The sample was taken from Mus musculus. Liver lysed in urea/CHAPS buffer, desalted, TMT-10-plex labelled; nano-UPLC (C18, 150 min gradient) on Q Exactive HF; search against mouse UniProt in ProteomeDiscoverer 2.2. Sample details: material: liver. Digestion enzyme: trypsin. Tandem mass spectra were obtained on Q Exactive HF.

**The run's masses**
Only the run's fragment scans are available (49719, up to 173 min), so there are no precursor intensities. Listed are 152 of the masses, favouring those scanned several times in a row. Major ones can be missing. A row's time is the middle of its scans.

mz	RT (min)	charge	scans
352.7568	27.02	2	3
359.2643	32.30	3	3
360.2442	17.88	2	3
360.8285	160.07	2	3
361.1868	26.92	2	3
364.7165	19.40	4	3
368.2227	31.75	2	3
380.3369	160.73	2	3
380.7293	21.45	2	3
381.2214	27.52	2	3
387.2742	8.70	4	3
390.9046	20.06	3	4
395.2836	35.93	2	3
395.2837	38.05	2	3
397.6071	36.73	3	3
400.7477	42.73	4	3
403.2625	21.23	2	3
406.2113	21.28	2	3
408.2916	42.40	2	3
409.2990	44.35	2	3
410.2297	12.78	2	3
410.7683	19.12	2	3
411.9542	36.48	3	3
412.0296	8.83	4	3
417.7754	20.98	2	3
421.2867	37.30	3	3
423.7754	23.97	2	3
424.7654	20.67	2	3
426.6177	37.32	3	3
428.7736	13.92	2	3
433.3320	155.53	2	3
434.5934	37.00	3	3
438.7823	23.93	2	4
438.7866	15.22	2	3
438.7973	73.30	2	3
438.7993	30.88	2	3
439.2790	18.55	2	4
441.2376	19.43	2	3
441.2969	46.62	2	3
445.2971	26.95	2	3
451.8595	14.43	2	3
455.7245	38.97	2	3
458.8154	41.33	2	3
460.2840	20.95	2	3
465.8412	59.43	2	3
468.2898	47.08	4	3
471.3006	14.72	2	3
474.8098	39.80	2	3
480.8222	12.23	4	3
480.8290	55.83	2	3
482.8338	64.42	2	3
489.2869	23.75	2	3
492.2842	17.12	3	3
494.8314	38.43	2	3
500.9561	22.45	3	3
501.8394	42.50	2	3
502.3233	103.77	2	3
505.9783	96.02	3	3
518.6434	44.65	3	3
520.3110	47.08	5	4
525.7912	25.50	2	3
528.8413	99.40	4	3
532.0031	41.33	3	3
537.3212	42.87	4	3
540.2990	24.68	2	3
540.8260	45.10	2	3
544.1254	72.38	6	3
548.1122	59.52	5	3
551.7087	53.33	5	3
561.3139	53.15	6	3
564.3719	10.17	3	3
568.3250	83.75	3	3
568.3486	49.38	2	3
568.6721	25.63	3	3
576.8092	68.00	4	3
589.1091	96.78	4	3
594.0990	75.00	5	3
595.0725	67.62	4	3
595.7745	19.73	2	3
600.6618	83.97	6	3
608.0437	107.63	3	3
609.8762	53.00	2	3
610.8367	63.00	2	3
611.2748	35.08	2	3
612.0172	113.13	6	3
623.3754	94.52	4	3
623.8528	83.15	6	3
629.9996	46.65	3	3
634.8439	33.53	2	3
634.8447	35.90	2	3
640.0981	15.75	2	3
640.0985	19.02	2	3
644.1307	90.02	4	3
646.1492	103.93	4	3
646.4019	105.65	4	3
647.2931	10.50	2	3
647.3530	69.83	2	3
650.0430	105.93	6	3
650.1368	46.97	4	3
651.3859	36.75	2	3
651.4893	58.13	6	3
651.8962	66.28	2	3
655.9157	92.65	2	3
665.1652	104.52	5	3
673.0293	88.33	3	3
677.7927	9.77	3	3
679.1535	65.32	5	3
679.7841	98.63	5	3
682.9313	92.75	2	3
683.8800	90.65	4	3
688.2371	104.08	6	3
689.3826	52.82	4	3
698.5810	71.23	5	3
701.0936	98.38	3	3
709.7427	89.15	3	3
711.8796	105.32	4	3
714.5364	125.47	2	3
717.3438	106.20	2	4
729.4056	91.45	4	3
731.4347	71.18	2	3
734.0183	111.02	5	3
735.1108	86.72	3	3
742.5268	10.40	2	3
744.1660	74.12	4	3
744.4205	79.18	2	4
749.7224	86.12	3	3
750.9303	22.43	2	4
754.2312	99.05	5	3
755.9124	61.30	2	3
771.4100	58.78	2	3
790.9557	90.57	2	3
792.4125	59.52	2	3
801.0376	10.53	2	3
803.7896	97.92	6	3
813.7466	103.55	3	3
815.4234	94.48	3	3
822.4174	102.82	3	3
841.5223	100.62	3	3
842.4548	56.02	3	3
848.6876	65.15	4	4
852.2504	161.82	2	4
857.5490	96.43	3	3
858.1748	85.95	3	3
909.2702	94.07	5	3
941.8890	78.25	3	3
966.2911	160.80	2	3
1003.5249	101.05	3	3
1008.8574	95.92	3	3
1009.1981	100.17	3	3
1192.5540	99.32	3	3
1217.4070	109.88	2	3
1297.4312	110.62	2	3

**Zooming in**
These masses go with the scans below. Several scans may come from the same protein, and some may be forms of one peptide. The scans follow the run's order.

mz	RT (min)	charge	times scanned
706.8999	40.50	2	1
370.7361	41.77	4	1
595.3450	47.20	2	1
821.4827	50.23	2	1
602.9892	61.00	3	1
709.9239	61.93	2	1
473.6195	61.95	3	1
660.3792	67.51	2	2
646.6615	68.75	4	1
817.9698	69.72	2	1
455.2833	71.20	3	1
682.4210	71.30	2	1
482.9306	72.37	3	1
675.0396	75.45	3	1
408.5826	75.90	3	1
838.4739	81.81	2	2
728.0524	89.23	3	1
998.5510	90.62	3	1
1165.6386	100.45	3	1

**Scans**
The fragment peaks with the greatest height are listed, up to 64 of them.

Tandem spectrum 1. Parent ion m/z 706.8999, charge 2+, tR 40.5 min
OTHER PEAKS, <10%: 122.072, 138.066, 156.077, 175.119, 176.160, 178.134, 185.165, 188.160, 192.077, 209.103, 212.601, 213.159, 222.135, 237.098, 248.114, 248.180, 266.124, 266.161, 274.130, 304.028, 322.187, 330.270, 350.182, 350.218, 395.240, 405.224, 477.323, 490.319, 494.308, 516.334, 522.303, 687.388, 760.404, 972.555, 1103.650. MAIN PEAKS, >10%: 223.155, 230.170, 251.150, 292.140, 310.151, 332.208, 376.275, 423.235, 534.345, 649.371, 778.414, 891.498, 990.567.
Assigned peaks: 185.165 = internal-IV-CO, 209.103 = internal-AH, 213.159 = internal-IV, 223.155 = internal-HI-CO, 230.170 = whole tag, 251.150 = internal-HI, 292.140 = b3-H2O, 310.151 = b3, 322.187 = internal-AHI, 350.218 = internal-HIV, 376.275 = y1, 395.240 = a4, 405.224 = b4-H2O, 423.235 = b4, 477.323 = y2, 494.308 = a5, 516.334 = y3-H2O, 522.303 = b5, 534.345 = y3, 649.371 = y4, 760.404 = y5-H2O, 778.414 = y5, 891.498 = y6, 972.555 = y7-H2O, 990.567 = y7, 1103.650 = y8
Leading candidate: TAHIVLEDGTK(tmt) (confidence 99%)
Source protein: Carbamoyl-phosphate synthase [ammonia], mitochondrial (Cps1, Q8C196)

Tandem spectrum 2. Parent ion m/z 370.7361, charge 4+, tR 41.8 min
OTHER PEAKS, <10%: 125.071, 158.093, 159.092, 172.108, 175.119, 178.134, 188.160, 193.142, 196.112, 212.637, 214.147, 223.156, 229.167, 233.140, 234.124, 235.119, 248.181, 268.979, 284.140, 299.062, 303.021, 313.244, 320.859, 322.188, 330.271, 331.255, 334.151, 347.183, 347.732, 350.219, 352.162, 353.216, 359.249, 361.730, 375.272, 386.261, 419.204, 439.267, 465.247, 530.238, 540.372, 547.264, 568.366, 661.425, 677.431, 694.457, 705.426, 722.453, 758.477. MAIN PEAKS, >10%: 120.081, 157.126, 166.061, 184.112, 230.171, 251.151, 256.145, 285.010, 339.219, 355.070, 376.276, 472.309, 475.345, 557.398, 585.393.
Assigned peaks: 159.092 = imm W, 230.171 = whole tag, 330.271 = a1, 353.216 = b4-NH3^2, 359.249 = y1-NH3, 361.730 = b4^2, 376.276 = y1, 472.309 = b2, 475.345 = y2, 557.398 = a3, 568.366 = b3-NH3, 585.393 = b3, 661.425 = y3, 694.457 = a4, 705.426 = b4-NH3, 722.453 = b4, 758.477 = y4
Leading candidate: K(tmt)NIHPWVK(tmt) (confidence 50%); alternatively (tmt)-KNIHPWVK(tmt) (confidence 45%)
Source protein: Carbamoyl-phosphate synthase [ammonia], mitochondrial (Cps1, Q8C196)

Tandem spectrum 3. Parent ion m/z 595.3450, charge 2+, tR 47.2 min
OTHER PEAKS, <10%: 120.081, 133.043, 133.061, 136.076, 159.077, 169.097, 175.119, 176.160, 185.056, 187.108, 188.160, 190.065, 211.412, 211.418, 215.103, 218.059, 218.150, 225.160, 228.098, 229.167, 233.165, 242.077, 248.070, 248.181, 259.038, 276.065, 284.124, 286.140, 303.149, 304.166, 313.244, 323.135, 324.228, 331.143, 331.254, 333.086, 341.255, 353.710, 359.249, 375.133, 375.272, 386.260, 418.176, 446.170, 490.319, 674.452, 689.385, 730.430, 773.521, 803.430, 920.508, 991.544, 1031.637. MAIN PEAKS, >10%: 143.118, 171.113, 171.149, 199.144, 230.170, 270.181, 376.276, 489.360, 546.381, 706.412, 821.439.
Assigned peaks: 133.043 = imm C(cam), 143.118 = internal-VA-CO, 171.113 = internal-VA, 171.149 = a2, 187.108 = internal-VD-CO, 190.065 = internal-C(cam)G-CO, 199.144 = b2, 215.103 = internal-VD, 218.059 = internal-C(cam)G, 230.170 = whole tag, 248.070 = internal-DC(cam)-CO, 270.181 = b3, 276.065 = internal-DC(cam), 286.140 = internal-AVD, 331.143 = internal-C(cam)GI, 333.086 = internal-DC(cam)G, 353.710 = y4^2, 359.249 = y1-NH3, 375.133 = internal-VDC(cam), 376.276 = y1, 446.170 = internal-AVDC(cam), 489.360 = y2, 546.381 = y3, 689.385 = y4-NH3, 706.412 = y4, 803.430 = y5-H2O, 821.439 = y5, 920.508 = y6, 991.544 = y7
Leading candidate: VVAVDC(cam)GIK(tmt) (confidence 99%)
Source protein: Carbamoyl-phosphate synthase [ammonia], mitochondrial (Cps1, Q8C196)

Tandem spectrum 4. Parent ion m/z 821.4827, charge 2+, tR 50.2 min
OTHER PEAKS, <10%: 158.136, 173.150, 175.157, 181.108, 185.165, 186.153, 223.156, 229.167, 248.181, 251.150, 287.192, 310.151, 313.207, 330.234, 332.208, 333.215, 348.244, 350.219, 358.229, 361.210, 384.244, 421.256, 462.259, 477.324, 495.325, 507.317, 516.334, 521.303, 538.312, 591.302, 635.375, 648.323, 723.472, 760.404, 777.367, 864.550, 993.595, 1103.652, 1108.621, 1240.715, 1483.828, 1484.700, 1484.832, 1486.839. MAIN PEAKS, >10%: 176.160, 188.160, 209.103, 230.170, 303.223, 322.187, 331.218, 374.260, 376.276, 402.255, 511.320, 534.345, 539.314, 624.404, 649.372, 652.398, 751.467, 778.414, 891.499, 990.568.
Relative to scan 1, the neutral mass is about 229.17 Da heavier. The peaks in common include that scan's y1, y2, y3, y4, y5, y6, y7 and y8. Moved by the same mass: that scan's b3 to 539.314, b4 to 652.398, b5 to 751.467.
Assigned peaks: 181.108 = internal-AH-CO, 209.103 = internal-AH, 223.156 = internal-HI-CO, 230.170 = whole tag, 251.150 = internal-HI, 303.223 = a1, 322.187 = internal-AHI, 331.218 = b1, 350.219 = internal-HIV, 374.260 = a2, 376.276 = y1, 384.244 = b2-H2O, 402.255 = b2, 421.256 = internal-AHIV, 477.324 = y2, 511.320 = a3, 516.334 = y3-H2O, 521.303 = b3-H2O, 534.345 = y3, 539.314 = b3, 624.404 = a4, 649.372 = y4, 652.398 = b4, 723.472 = a5, 751.467 = b5, 760.404 = y5-H2O, 778.414 = y5, 864.550 = b6, 891.499 = y6, 990.568 = y7, 993.595 = b7, 1103.652 = y8, 1108.621 = b8, 1240.715 = y9
Leading candidate: (tmt)-TAHIVLEDGTK(tmt) (confidence 99%)
Source protein: Carbamoyl-phosphate synthase [ammonia], mitochondrial (Cps1, Q8C196)

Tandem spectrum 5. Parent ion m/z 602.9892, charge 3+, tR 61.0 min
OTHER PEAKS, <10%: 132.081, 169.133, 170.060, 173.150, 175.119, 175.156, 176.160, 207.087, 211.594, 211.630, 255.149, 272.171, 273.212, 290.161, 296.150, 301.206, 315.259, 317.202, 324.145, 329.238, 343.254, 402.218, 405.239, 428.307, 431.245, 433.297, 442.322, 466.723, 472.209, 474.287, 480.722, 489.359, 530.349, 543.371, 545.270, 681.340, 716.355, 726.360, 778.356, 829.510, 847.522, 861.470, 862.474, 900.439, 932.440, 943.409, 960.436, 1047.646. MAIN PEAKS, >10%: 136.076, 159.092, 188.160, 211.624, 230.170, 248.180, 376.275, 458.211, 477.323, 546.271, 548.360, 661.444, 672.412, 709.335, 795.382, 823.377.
Assigned peaks: 136.076 = imm Y, 159.092 = imm W, 230.170 = whole tag, 296.150 = internal-HW-CO, 317.202 = b1, 324.145 = internal-HW, 376.275 = y1, 431.245 = b2, 472.209 = b6-NH3^2, 477.323 = y2, 480.722 = b6^2, 530.349 = y3-H2O, 546.271 = b3, 548.360 = y3, 661.444 = y4, 681.340 = a4, 709.335 = b4, 795.382 = a5, 823.377 = b5, 829.510 = y5-H2O, 847.522 = y5, 932.440 = a6, 943.409 = b6-NH3, 960.436 = b6
Leading candidate: (tmt)-SNDYNHWLATK(tmt) (confidence 99%)
Source protein: Carbamoyl-phosphate synthase [ammonia], mitochondrial (Cps1, Q8C196)

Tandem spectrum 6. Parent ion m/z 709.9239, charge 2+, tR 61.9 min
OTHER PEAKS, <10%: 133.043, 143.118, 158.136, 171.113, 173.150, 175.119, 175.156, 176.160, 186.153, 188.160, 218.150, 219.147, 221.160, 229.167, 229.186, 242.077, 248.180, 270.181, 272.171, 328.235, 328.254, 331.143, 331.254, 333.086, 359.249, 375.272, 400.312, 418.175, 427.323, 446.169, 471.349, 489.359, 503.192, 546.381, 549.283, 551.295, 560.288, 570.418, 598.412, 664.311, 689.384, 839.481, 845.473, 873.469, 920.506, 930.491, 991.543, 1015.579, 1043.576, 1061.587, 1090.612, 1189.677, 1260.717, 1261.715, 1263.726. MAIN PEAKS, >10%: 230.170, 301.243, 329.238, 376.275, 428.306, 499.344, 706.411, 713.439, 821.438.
Compared with scan 3, this peptide measures about 229.16 Da heavier. Recurring here: that scan's y1, y2, y3, y4, y5, y6 and y7. Shifted by that mass: that scan's b2 to 428.306, b3 to 499.344.
Assigned peaks: 133.043 = imm C(cam), 143.118 = internal-VA-CO, 171.113 = internal-VA, 230.170 = whole tag, 270.181 = internal-VAV, 301.243 = a1, 329.238 = b1, 331.143 = internal-C(cam)GI, 333.086 = internal-DC(cam)G, 359.249 = y1-NH3, 376.275 = y1, 400.312 = a2, 428.306 = b2, 446.169 = internal-AVDC(cam), 471.349 = a3, 489.359 = y2, 499.344 = b3, 546.381 = y3, 570.418 = a4, 598.412 = b4, 689.384 = y4-NH3, 706.411 = y4, 713.439 = b5, 821.438 = y5, 845.473 = a6, 873.469 = b6, 920.506 = y6, 930.491 = b7, 991.543 = y7, 1015.579 = a8, 1043.576 = b8, 1090.612 = y8
Leading candidate: (tmt)-VVAVDC(cam)GIK(tmt) (confidence 99%)
Source protein: Carbamoyl-phosphate synthase [ammonia], mitochondrial (Cps1, Q8C196)

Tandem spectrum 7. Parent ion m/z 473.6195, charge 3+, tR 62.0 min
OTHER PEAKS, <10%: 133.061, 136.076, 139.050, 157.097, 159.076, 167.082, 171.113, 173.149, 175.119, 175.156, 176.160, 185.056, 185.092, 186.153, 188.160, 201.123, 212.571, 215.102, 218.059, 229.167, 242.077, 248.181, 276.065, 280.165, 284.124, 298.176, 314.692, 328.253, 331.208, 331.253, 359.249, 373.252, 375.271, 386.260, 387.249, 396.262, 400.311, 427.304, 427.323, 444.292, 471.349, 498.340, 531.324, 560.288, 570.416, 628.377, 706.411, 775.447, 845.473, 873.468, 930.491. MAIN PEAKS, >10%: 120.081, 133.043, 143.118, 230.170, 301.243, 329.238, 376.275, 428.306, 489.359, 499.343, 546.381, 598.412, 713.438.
The same neutral mass as scan 6, in a different charge state and at about the same time. Recurring here: that scan's b4, b5, b6, b7, y1, y2, y3 and y4.
Assigned peaks: 133.043 = imm C(cam), 143.118 = internal-VA-CO, 171.113 = internal-VA, 215.102 = internal-VD, 218.059 = internal-C(cam)G, 230.170 = whole tag, 276.065 = internal-DC(cam), 301.243 = a1, 329.238 = b1, 359.249 = y1-NH3, 376.275 = y1, 400.311 = a2, 428.306 = b2, 471.349 = a3, 489.359 = y2, 499.343 = b3, 546.381 = y3, 570.416 = a4, 598.412 = b4, 706.411 = y4, 713.438 = b5, 845.473 = a6, 873.468 = b6, 930.491 = b7
Leading candidate: (tmt)-VVAVDC(cam)GIK(tmt) (confidence 99%)
Source protein: Carbamoyl-phosphate synthase [ammonia], mitochondrial (Cps1, Q8C196)

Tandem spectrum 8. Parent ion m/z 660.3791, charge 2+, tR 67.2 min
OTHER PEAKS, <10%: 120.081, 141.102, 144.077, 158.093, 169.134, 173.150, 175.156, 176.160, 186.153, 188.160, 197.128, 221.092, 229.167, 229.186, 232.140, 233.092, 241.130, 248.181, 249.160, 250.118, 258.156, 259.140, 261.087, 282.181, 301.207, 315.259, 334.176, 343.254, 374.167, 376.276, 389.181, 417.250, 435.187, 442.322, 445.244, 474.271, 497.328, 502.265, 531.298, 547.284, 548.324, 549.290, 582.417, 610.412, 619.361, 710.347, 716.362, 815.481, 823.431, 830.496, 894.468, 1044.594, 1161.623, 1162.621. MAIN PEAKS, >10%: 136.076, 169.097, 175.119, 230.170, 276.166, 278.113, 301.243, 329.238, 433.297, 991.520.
Assigned peaks: 136.076 = imm Y, 141.102 = internal-PA-CO, 158.093 = y1-NH3, 169.097 = internal-PA, 175.119 = y1, 221.092 = internal-YG, 230.170 = whole tag, 258.156 = y2-H2O, 259.140 = y2-NH3, 276.166 = y2, 282.181 = internal-PAI, 301.243 = a1, 329.238 = b1, 334.176 = internal-IYG, 374.167 = y3-NH3, 435.187 = internal-YGVD, 445.244 = internal-PAIY, 497.328 = b3, 502.265 = internal-PAIYG, 547.284 = y5, 582.417 = a4, 610.412 = b4, 710.347 = y6, 823.431 = y7, 830.496 = b6, 894.468 = y8, 991.520 = y9, 1044.594 = b8
Leading candidate: (tmt)-VPAIYGVDTR (confidence 99%)
Source protein: Carbamoyl-phosphate synthase [ammonia], mitochondrial (Cps1, Q8C196)

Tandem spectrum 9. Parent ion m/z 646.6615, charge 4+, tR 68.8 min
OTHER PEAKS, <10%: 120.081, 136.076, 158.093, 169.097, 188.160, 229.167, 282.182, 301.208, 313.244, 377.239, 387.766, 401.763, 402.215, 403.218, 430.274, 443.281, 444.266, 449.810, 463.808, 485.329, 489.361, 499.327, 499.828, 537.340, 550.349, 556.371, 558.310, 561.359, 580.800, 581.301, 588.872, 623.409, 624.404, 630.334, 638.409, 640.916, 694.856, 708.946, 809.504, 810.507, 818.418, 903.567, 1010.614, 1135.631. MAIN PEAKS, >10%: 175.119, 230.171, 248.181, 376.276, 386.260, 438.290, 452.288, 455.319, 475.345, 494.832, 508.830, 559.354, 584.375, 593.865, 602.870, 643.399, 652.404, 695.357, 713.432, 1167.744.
Assigned peaks: 158.093 = y1-NH3, 169.097 = internal-PA, 175.119 = y1, 230.171 = whole tag, 282.182 = internal-PAL, 401.763 = b4^2, 403.218 = internal-TITS, 443.281 = b5-H2O^2, 452.288 = b5^2, 455.319 = internal-PK(tmt), 499.828 = b6-H2O^2, 508.830 = b6^2, 550.349 = b7-H2O^2, 559.354 = b7^2, 584.375 = y9^2, 593.865 = b8-H2O^2, 602.870 = b8^2, 623.409 = internal-PK(tmt)PA, 624.404 = b12^3, 640.916 = y10^2, 643.399 = b9-H2O^2, 652.404 = b9^2, 708.946 = b10^2, 713.432 = y7, 903.567 = b5, 1167.744 = y9
Leading candidate: (tmt)-GK(tmt)GTTITSVLPK(tmt)PALVASR (confidence 99%)
Source protein: Carbamoyl-phosphate synthase [ammonia], mitochondrial (Cps1, Q8C196)

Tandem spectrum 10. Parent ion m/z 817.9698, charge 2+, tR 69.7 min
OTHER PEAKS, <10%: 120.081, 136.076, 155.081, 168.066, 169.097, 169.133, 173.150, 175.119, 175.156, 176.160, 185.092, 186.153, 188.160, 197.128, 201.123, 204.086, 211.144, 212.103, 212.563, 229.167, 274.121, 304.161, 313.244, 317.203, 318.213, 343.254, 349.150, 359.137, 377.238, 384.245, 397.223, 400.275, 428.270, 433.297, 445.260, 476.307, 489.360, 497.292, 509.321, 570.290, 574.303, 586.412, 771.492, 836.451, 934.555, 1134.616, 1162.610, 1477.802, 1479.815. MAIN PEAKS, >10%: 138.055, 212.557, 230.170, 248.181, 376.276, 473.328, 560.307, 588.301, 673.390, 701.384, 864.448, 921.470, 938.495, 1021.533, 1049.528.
Assigned peaks: 136.076 = imm Y, 211.144 = internal-LP, 230.170 = whole tag, 274.121 = internal-C(cam)L, 349.150 = internal-YGQ, 376.276 = y1, 400.275 = a2, 428.270 = b2, 473.328 = y2, 560.307 = a3, 570.290 = b3-H2O, 586.412 = y3, 588.301 = b3, 673.390 = a4, 701.384 = b4, 771.492 = y5, 836.451 = a5, 864.448 = b5, 921.470 = b6, 934.555 = y6, 1021.533 = a7, 1049.528 = b7, 1134.616 = a8, 1162.610 = b8
Leading candidate: (tmt)-PTC(cam)LYGQLPK(tmt) (confidence 99%)
Source protein: Glutathione S-transferase P 1 (Gstp1, P19157) (or a close relative)

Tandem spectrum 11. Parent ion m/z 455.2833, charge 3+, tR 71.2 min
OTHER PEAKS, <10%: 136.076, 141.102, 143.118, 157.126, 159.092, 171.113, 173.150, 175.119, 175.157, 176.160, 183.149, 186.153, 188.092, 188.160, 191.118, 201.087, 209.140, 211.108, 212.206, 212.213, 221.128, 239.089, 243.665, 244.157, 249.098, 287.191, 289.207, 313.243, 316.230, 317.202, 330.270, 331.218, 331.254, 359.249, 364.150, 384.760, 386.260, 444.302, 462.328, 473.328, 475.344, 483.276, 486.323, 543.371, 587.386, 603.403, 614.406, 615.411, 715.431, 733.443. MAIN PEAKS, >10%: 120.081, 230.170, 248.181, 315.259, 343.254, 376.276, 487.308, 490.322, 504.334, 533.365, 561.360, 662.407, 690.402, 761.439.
Assigned peaks: 120.081 = imm F, 143.118 = internal-AV-CO, 171.113 = internal-AV, 201.087 = internal-AE, 230.170 = whole tag, 244.157 = y2-NH3^2, 315.259 = a1, 343.254 = b1, 359.249 = y1-NH3, 376.276 = y1, 462.328 = a2, 486.323 = y2-H2O, 487.308 = y2-NH3, 490.322 = b2, 504.334 = y2, 533.365 = a3, 561.360 = b3, 603.403 = y3, 662.407 = a4, 690.402 = b4, 733.443 = a5, 761.439 = b5
Leading candidate: (tmt)-LFAEAVQK(tmt) (confidence 99%)
Source protein: Carbamoyl-phosphate synthase [ammonia], mitochondrial (Cps1, Q8C196)

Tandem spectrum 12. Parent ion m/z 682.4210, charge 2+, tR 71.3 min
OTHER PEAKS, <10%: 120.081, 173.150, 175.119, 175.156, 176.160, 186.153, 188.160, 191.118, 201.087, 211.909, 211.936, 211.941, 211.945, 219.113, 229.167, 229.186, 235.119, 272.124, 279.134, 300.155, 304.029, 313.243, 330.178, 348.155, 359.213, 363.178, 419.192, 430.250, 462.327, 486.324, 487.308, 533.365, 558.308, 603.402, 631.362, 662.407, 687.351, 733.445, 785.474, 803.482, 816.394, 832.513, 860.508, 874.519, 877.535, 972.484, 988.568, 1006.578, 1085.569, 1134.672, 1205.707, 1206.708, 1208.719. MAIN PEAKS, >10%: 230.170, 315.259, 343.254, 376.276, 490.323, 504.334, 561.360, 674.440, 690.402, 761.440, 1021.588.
Same neutral mass as scan 11, in a different charge state and at about the same time. Recurring here: scan 11's b1, b2, b3, b4, b5, y1, y2 and y3.
Assigned peaks: 120.081 = imm F, 191.118 = internal-FA-CO, 201.087 = internal-AE, 219.113 = internal-FA, 230.170 = whole tag, 272.124 = internal-AEA, 300.155 = internal-EAV, 315.259 = a1, 343.254 = b1, 348.155 = internal-FAE, 376.276 = y1, 419.192 = internal-FAEA, 462.327 = a2, 486.324 = y2-H2O, 487.308 = y2-NH3, 490.323 = b2, 504.334 = y2, 533.365 = a3, 561.360 = b3, 603.402 = y3, 662.407 = a4, 674.440 = y4, 690.402 = b4, 733.445 = a5, 761.440 = b5, 785.474 = y5-H2O, 803.482 = y5, 832.513 = a6, 860.508 = b6, 874.519 = y6, 988.568 = b7, 1021.588 = y7
Leading candidate: (tmt)-LFAEAVQK(tmt) (confidence 99%)
Source protein: Carbamoyl-phosphate synthase [ammonia], mitochondrial (Cps1, Q8C196)

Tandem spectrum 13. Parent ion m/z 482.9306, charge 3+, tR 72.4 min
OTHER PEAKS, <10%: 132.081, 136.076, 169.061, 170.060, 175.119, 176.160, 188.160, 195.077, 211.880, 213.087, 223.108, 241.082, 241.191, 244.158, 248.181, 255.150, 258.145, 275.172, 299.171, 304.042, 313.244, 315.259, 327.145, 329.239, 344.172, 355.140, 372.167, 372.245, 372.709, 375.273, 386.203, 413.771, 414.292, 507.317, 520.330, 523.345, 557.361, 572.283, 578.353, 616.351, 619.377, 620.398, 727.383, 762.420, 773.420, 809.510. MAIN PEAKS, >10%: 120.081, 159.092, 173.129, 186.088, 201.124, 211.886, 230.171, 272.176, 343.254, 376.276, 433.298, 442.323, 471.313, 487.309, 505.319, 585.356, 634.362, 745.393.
Assigned peaks: 159.092 = imm W, 173.129 = a2, 186.088 = internal-GQ, 201.124 = b2, 230.171 = whole tag, 244.158 = y2-H2O^2, 258.145 = b3, 299.171 = internal-LGQ, 372.167 = internal-GQW, 372.709 = y4-H2O^2, 376.276 = y1, 386.203 = b4, 487.309 = y2-H2O, 505.319 = y2, 572.283 = b5, 616.351 = y3-H2O, 634.362 = y3, 745.393 = y4-NH3, 762.420 = y4
Leading candidate: SLGQWLQEEK(tmt) (confidence 99%)
Source protein: Carbamoyl-phosphate synthase [ammonia], mitochondrial (Cps1, Q8C196)

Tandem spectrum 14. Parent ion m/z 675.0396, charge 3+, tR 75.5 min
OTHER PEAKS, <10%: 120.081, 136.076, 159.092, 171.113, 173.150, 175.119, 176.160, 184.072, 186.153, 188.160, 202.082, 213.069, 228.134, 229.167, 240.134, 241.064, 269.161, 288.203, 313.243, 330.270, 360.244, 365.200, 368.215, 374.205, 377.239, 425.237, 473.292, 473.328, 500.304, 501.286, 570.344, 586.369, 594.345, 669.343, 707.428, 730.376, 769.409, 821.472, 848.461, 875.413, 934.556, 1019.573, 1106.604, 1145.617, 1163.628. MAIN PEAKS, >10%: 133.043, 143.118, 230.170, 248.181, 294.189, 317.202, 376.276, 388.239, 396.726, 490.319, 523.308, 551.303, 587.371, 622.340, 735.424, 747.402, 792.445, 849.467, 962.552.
Assigned peaks: 133.043 = imm C(cam), 136.076 = imm Y, 143.118 = internal-LG-CO, 171.113 = internal-LG, 184.072 = internal-GSG-H2O, 202.082 = internal-GSG, 228.134 = internal-LGG, 230.170 = whole tag, 294.189 = y3^2, 317.202 = b1, 360.244 = a2, 374.205 = y4^2, 376.276 = y1, 388.239 = b2, 473.292 = y2-NH3, 490.319 = y2, 523.308 = a3, 551.303 = b3, 570.344 = y3-NH3, 587.371 = y3, 594.345 = a4, 622.340 = b4, 707.428 = a5, 730.376 = y4-NH3, 735.424 = b5, 747.402 = y4, 792.445 = b6, 821.472 = a7, 849.467 = b7, 934.556 = a8, 962.552 = b8, 1019.573 = b9, 1106.604 = b10, 1145.617 = b11-H2O, 1163.628 = b11
Leading candidate: (tmt)-SAYALGGLGSGIC(cam)PNK(tmt) (confidence 99%)
Source protein: Carbamoyl-phosphate synthase [ammonia], mitochondrial (Cps1, Q8C196)

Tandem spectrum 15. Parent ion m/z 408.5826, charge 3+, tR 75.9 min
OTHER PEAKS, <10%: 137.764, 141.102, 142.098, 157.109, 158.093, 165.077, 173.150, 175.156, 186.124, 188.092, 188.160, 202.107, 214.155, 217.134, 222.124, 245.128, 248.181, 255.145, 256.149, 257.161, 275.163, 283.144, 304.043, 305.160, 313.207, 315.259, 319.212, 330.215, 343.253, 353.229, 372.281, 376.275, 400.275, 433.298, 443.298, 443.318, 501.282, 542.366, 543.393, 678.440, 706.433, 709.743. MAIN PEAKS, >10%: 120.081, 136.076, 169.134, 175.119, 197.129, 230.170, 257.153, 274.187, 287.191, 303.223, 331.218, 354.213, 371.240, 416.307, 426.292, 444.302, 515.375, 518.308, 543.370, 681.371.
Assigned peaks: 120.081 = imm F, 136.076 = imm Y, 157.109 = y1-H2O, 158.093 = y1-NH3, 169.134 = internal-PV-CO, 175.119 = y1, 186.124 = y3^2, 197.129 = internal-PV, 217.134 = internal-FP-CO, 230.170 = whole tag, 245.128 = internal-FP, 257.161 = y2-NH3, 274.187 = y2, 303.223 = a1, 331.218 = b1, 353.229 = y3-H2O, 354.213 = y3-NH3, 371.240 = y3, 416.307 = a2, 426.292 = b2-H2O, 444.302 = b2, 501.282 = y4-NH3, 515.375 = a3, 518.308 = y4, 543.370 = b3, 678.440 = a4, 681.371 = y5, 706.433 = b4
Leading candidate: (tmt)-TIVYFPVR (confidence 99%)
Source protein: Glutathione S-transferase P 1 (Gstp1, P19157)

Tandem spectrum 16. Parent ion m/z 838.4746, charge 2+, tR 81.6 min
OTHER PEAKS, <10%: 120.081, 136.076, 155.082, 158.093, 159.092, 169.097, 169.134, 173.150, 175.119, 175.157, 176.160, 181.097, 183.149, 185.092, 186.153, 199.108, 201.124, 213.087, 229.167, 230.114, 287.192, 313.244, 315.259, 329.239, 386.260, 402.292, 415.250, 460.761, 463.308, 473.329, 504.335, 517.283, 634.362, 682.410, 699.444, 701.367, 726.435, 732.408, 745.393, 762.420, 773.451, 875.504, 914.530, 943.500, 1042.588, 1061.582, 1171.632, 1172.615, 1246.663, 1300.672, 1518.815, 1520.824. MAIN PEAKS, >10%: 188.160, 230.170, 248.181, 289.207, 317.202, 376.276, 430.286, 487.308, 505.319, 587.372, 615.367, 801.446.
Relative to scan 13, this peptide measures about 229.16 Da heavier. Recurring here: scan 13's y1, y2, y3 and y4. Moved by the same mass: that scan's b2 to 430.286, b3 to 487.308, b4 to 615.367, b5 to 801.446.
Assigned peaks: 159.092 = imm W, 230.170 = whole tag, 289.207 = a1, 317.202 = b1, 376.276 = y1, 402.292 = a2, 430.286 = b2, 487.308 = b3, 505.319 = y2, 587.372 = a4, 615.367 = b4, 634.362 = y3, 745.393 = y4-NH3, 762.420 = y4, 773.451 = a5, 801.446 = b5, 875.504 = y5, 914.530 = b6, 1042.588 = b7, 1061.582 = y6, 1171.632 = b8, 1172.615 = y7-NH3, 1246.663 = y8, 1300.672 = b9
Leading candidate: (tmt)-SLGQWLQEEK(tmt) (confidence 99%)
Source protein: Carbamoyl-phosphate synthase [ammonia], mitochondrial (Cps1, Q8C196)

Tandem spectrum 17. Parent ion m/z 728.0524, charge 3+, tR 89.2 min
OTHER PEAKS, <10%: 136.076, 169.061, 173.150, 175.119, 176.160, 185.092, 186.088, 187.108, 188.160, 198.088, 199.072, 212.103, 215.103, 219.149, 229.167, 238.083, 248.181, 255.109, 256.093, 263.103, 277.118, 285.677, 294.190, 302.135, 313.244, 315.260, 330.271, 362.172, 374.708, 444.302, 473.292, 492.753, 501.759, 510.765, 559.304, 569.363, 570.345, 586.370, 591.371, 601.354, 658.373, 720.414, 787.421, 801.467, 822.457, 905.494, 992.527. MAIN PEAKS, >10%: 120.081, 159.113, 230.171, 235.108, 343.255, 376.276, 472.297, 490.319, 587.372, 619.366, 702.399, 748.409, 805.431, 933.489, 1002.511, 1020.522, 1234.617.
Assigned peaks: 120.081 = imm F, 159.113 = internal-SV-CO, 186.088 = internal-GQ, 187.108 = internal-SV, 212.103 = internal-PN, 215.103 = internal-VD, 230.171 = whole tag, 235.108 = internal-DF-CO, 263.103 = internal-DF, 277.118 = internal-EF, 285.677 = y3-NH3^2, 294.190 = y3^2, 302.135 = internal-SVD, 315.260 = a1, 343.255 = b1, 362.172 = internal-VDF, 376.276 = y1, 444.302 = a2, 472.297 = b2, 473.292 = y2-NH3, 490.319 = y2, 569.363 = y3-H2O, 570.345 = y3-NH3, 587.372 = y3, 591.371 = a3, 601.354 = b3-H2O, 619.366 = b3, 702.399 = y4, 720.414 = a4, 748.409 = b4, 787.421 = b5-H2O, 801.467 = y5, 805.431 = b5, 905.494 = a6, 933.489 = b6, 992.527 = a7, 1002.511 = b7-H2O, 1020.522 = b7, 1234.617 = b9
Leading candidate: (tmt)-IEFEGQSVDFVDPNK(tmt) (confidence 99%)
Source protein: Carbamoyl-phosphate synthase [ammonia], mitochondrial (Cps1, Q8C196)

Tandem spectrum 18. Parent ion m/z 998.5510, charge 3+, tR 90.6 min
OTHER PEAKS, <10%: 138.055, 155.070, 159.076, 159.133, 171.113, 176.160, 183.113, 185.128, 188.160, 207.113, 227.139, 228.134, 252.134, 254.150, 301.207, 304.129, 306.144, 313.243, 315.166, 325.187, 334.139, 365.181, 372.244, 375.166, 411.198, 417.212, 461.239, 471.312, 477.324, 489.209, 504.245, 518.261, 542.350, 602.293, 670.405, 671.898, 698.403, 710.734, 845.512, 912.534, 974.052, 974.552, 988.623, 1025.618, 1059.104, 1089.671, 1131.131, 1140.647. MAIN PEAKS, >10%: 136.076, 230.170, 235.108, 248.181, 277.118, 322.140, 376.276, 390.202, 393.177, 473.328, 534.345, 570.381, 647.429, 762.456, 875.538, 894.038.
Assigned peaks: 136.076 = imm Y, 159.076 = b2, 171.113 = internal-LG, 185.128 = internal-AL, 207.113 = internal-AY-CO, 228.134 = internal-LGG, 230.170 = whole tag, 235.108 = internal-AY, 304.129 = b3-H2O, 306.144 = internal-AYA, 315.166 = internal-GLGS, 322.140 = b3, 365.181 = a4, 375.166 = b4-H2O, 376.276 = y1, 393.177 = b4, 477.324 = y2, 534.345 = y3, 602.293 = b7-H2O, 647.429 = y4, 698.403 = internal-PNK(tmt)E, 762.456 = y5, 845.512 = y11^2, 875.538 = y6, 894.038 = y12^2, 912.534 = internal-PNK(tmt)ETL, 974.052 = y13^2, 974.552 = y13^2 M+1, 988.623 = y7, 1059.104 = y15^2, 1089.671 = y8, 1131.131 = y17^2
Leading candidate: SAYALGGLGSGIC(cam)PNK(tmt)ETLIDLGTK(tmt) (confidence 99%)
Source protein: Carbamoyl-phosphate synthase [ammonia], mitochondrial (Cps1, Q8C196)

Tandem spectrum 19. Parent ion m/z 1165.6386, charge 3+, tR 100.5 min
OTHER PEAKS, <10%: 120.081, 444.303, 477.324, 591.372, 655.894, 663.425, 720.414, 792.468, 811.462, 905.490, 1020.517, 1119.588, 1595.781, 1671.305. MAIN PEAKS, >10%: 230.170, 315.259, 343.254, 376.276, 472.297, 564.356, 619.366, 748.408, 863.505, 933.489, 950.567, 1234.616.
Against scan 17, this peptide measures about 1312.76 Da heavier. Recurring here: scan 17's b1, b2, b3, b4, b6, b7, b9 and y1. Shifted by that mass, divided by the ion's charge: that scan's y3^2 to 950.567 (y13^2 here).
Assigned peaks: 120.081 = imm F, 230.170 = whole tag, 315.259 = a1, 343.254 = b1, 376.276 = y1, 444.303 = a2, 472.297 = b2, 477.324 = y2, 564.356 = y3, 591.372 = a3, 619.366 = b3, 663.425 = y4, 720.414 = a4, 748.408 = b4, 792.468 = y5, 811.462 = internal-PNK(tmt)QN, 863.505 = y6, 905.490 = a6, 933.489 = b6, 950.567 = y13^2, 1020.517 = b7, 1119.588 = b8, 1234.616 = b9, 1595.781 = b12
Leading candidate: (tmt)-IEFEGQSVDFVDPNK(tmt)QNLIAEVSTK(tmt) (confidence 99%)
Source protein: Carbamoyl-phosphate synthase [ammonia], mitochondrial (Cps1, Q8C196)

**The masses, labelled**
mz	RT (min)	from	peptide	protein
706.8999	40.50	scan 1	TAHIVLEDGTK(tmt)	Cps1
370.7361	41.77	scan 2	K(tmt)NIHPWVK(tmt) (site uncertain)	Cps1
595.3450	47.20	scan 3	VVAVDC(cam)GIK(tmt)	Cps1
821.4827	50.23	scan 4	(tmt)-TAHIVLEDGTK(tmt)	Cps1
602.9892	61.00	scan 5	(tmt)-SNDYNHWLATK(tmt)	Cps1
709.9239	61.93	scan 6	(tmt)-VVAVDC(cam)GIK(tmt)	Cps1
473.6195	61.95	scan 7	(tmt)-VVAVDC(cam)GIK(tmt)	Cps1
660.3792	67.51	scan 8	(tmt)-VPAIYGVDTR	Cps1
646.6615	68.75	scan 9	(tmt)-GK(tmt)GTTITSVLPK(tmt)PALVASR	Cps1
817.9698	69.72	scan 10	(tmt)-PTC(cam)LYGQLPK(tmt)	Gstp1 (or a close relative)
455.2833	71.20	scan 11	(tmt)-LFAEAVQK(tmt)	Cps1
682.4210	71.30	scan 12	(tmt)-LFAEAVQK(tmt)	Cps1
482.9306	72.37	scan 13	SLGQWLQEEK(tmt)	Cps1
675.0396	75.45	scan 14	(tmt)-SAYALGGLGSGIC(cam)PNK(tmt)	Cps1
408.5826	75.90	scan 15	(tmt)-TIVYFPVR	Gstp1
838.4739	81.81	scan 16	(tmt)-SLGQWLQEEK(tmt)	Cps1
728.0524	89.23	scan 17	(tmt)-IEFEGQSVDFVDPNK(tmt)	Cps1
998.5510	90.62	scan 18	SAYALGGLGSGIC(cam)PNK(tmt)ETLIDLGTK(tmt)	Cps1
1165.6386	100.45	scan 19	(tmt)-IEFEGQSVDFVDPNK(tmt)QNLIAEVSTK(tmt)	Cps1

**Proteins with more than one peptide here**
- Scans 1, 2, 3, 4, 5, 6, 7, 8, 9, 11, 12, 13, 14, 16, 17, 18 and 19: 12 peptides of Carbamoyl-phosphate synthase [ammonia], mitochondrial (Cps1, Q8C196). These scans cover residues 45-55, 137-167, 183-207, 220-228, 401-419, 588-612, 935-942 and 1472-1479 of its 1500 residues.
- Scans 10 and 15: 2 peptides of Glutathione S-transferase P 1 (Gstp1, P19157). These scans cover residues 5-12 and 46-55 of its 210 residues. 1 of the peptides could also come from a close relative.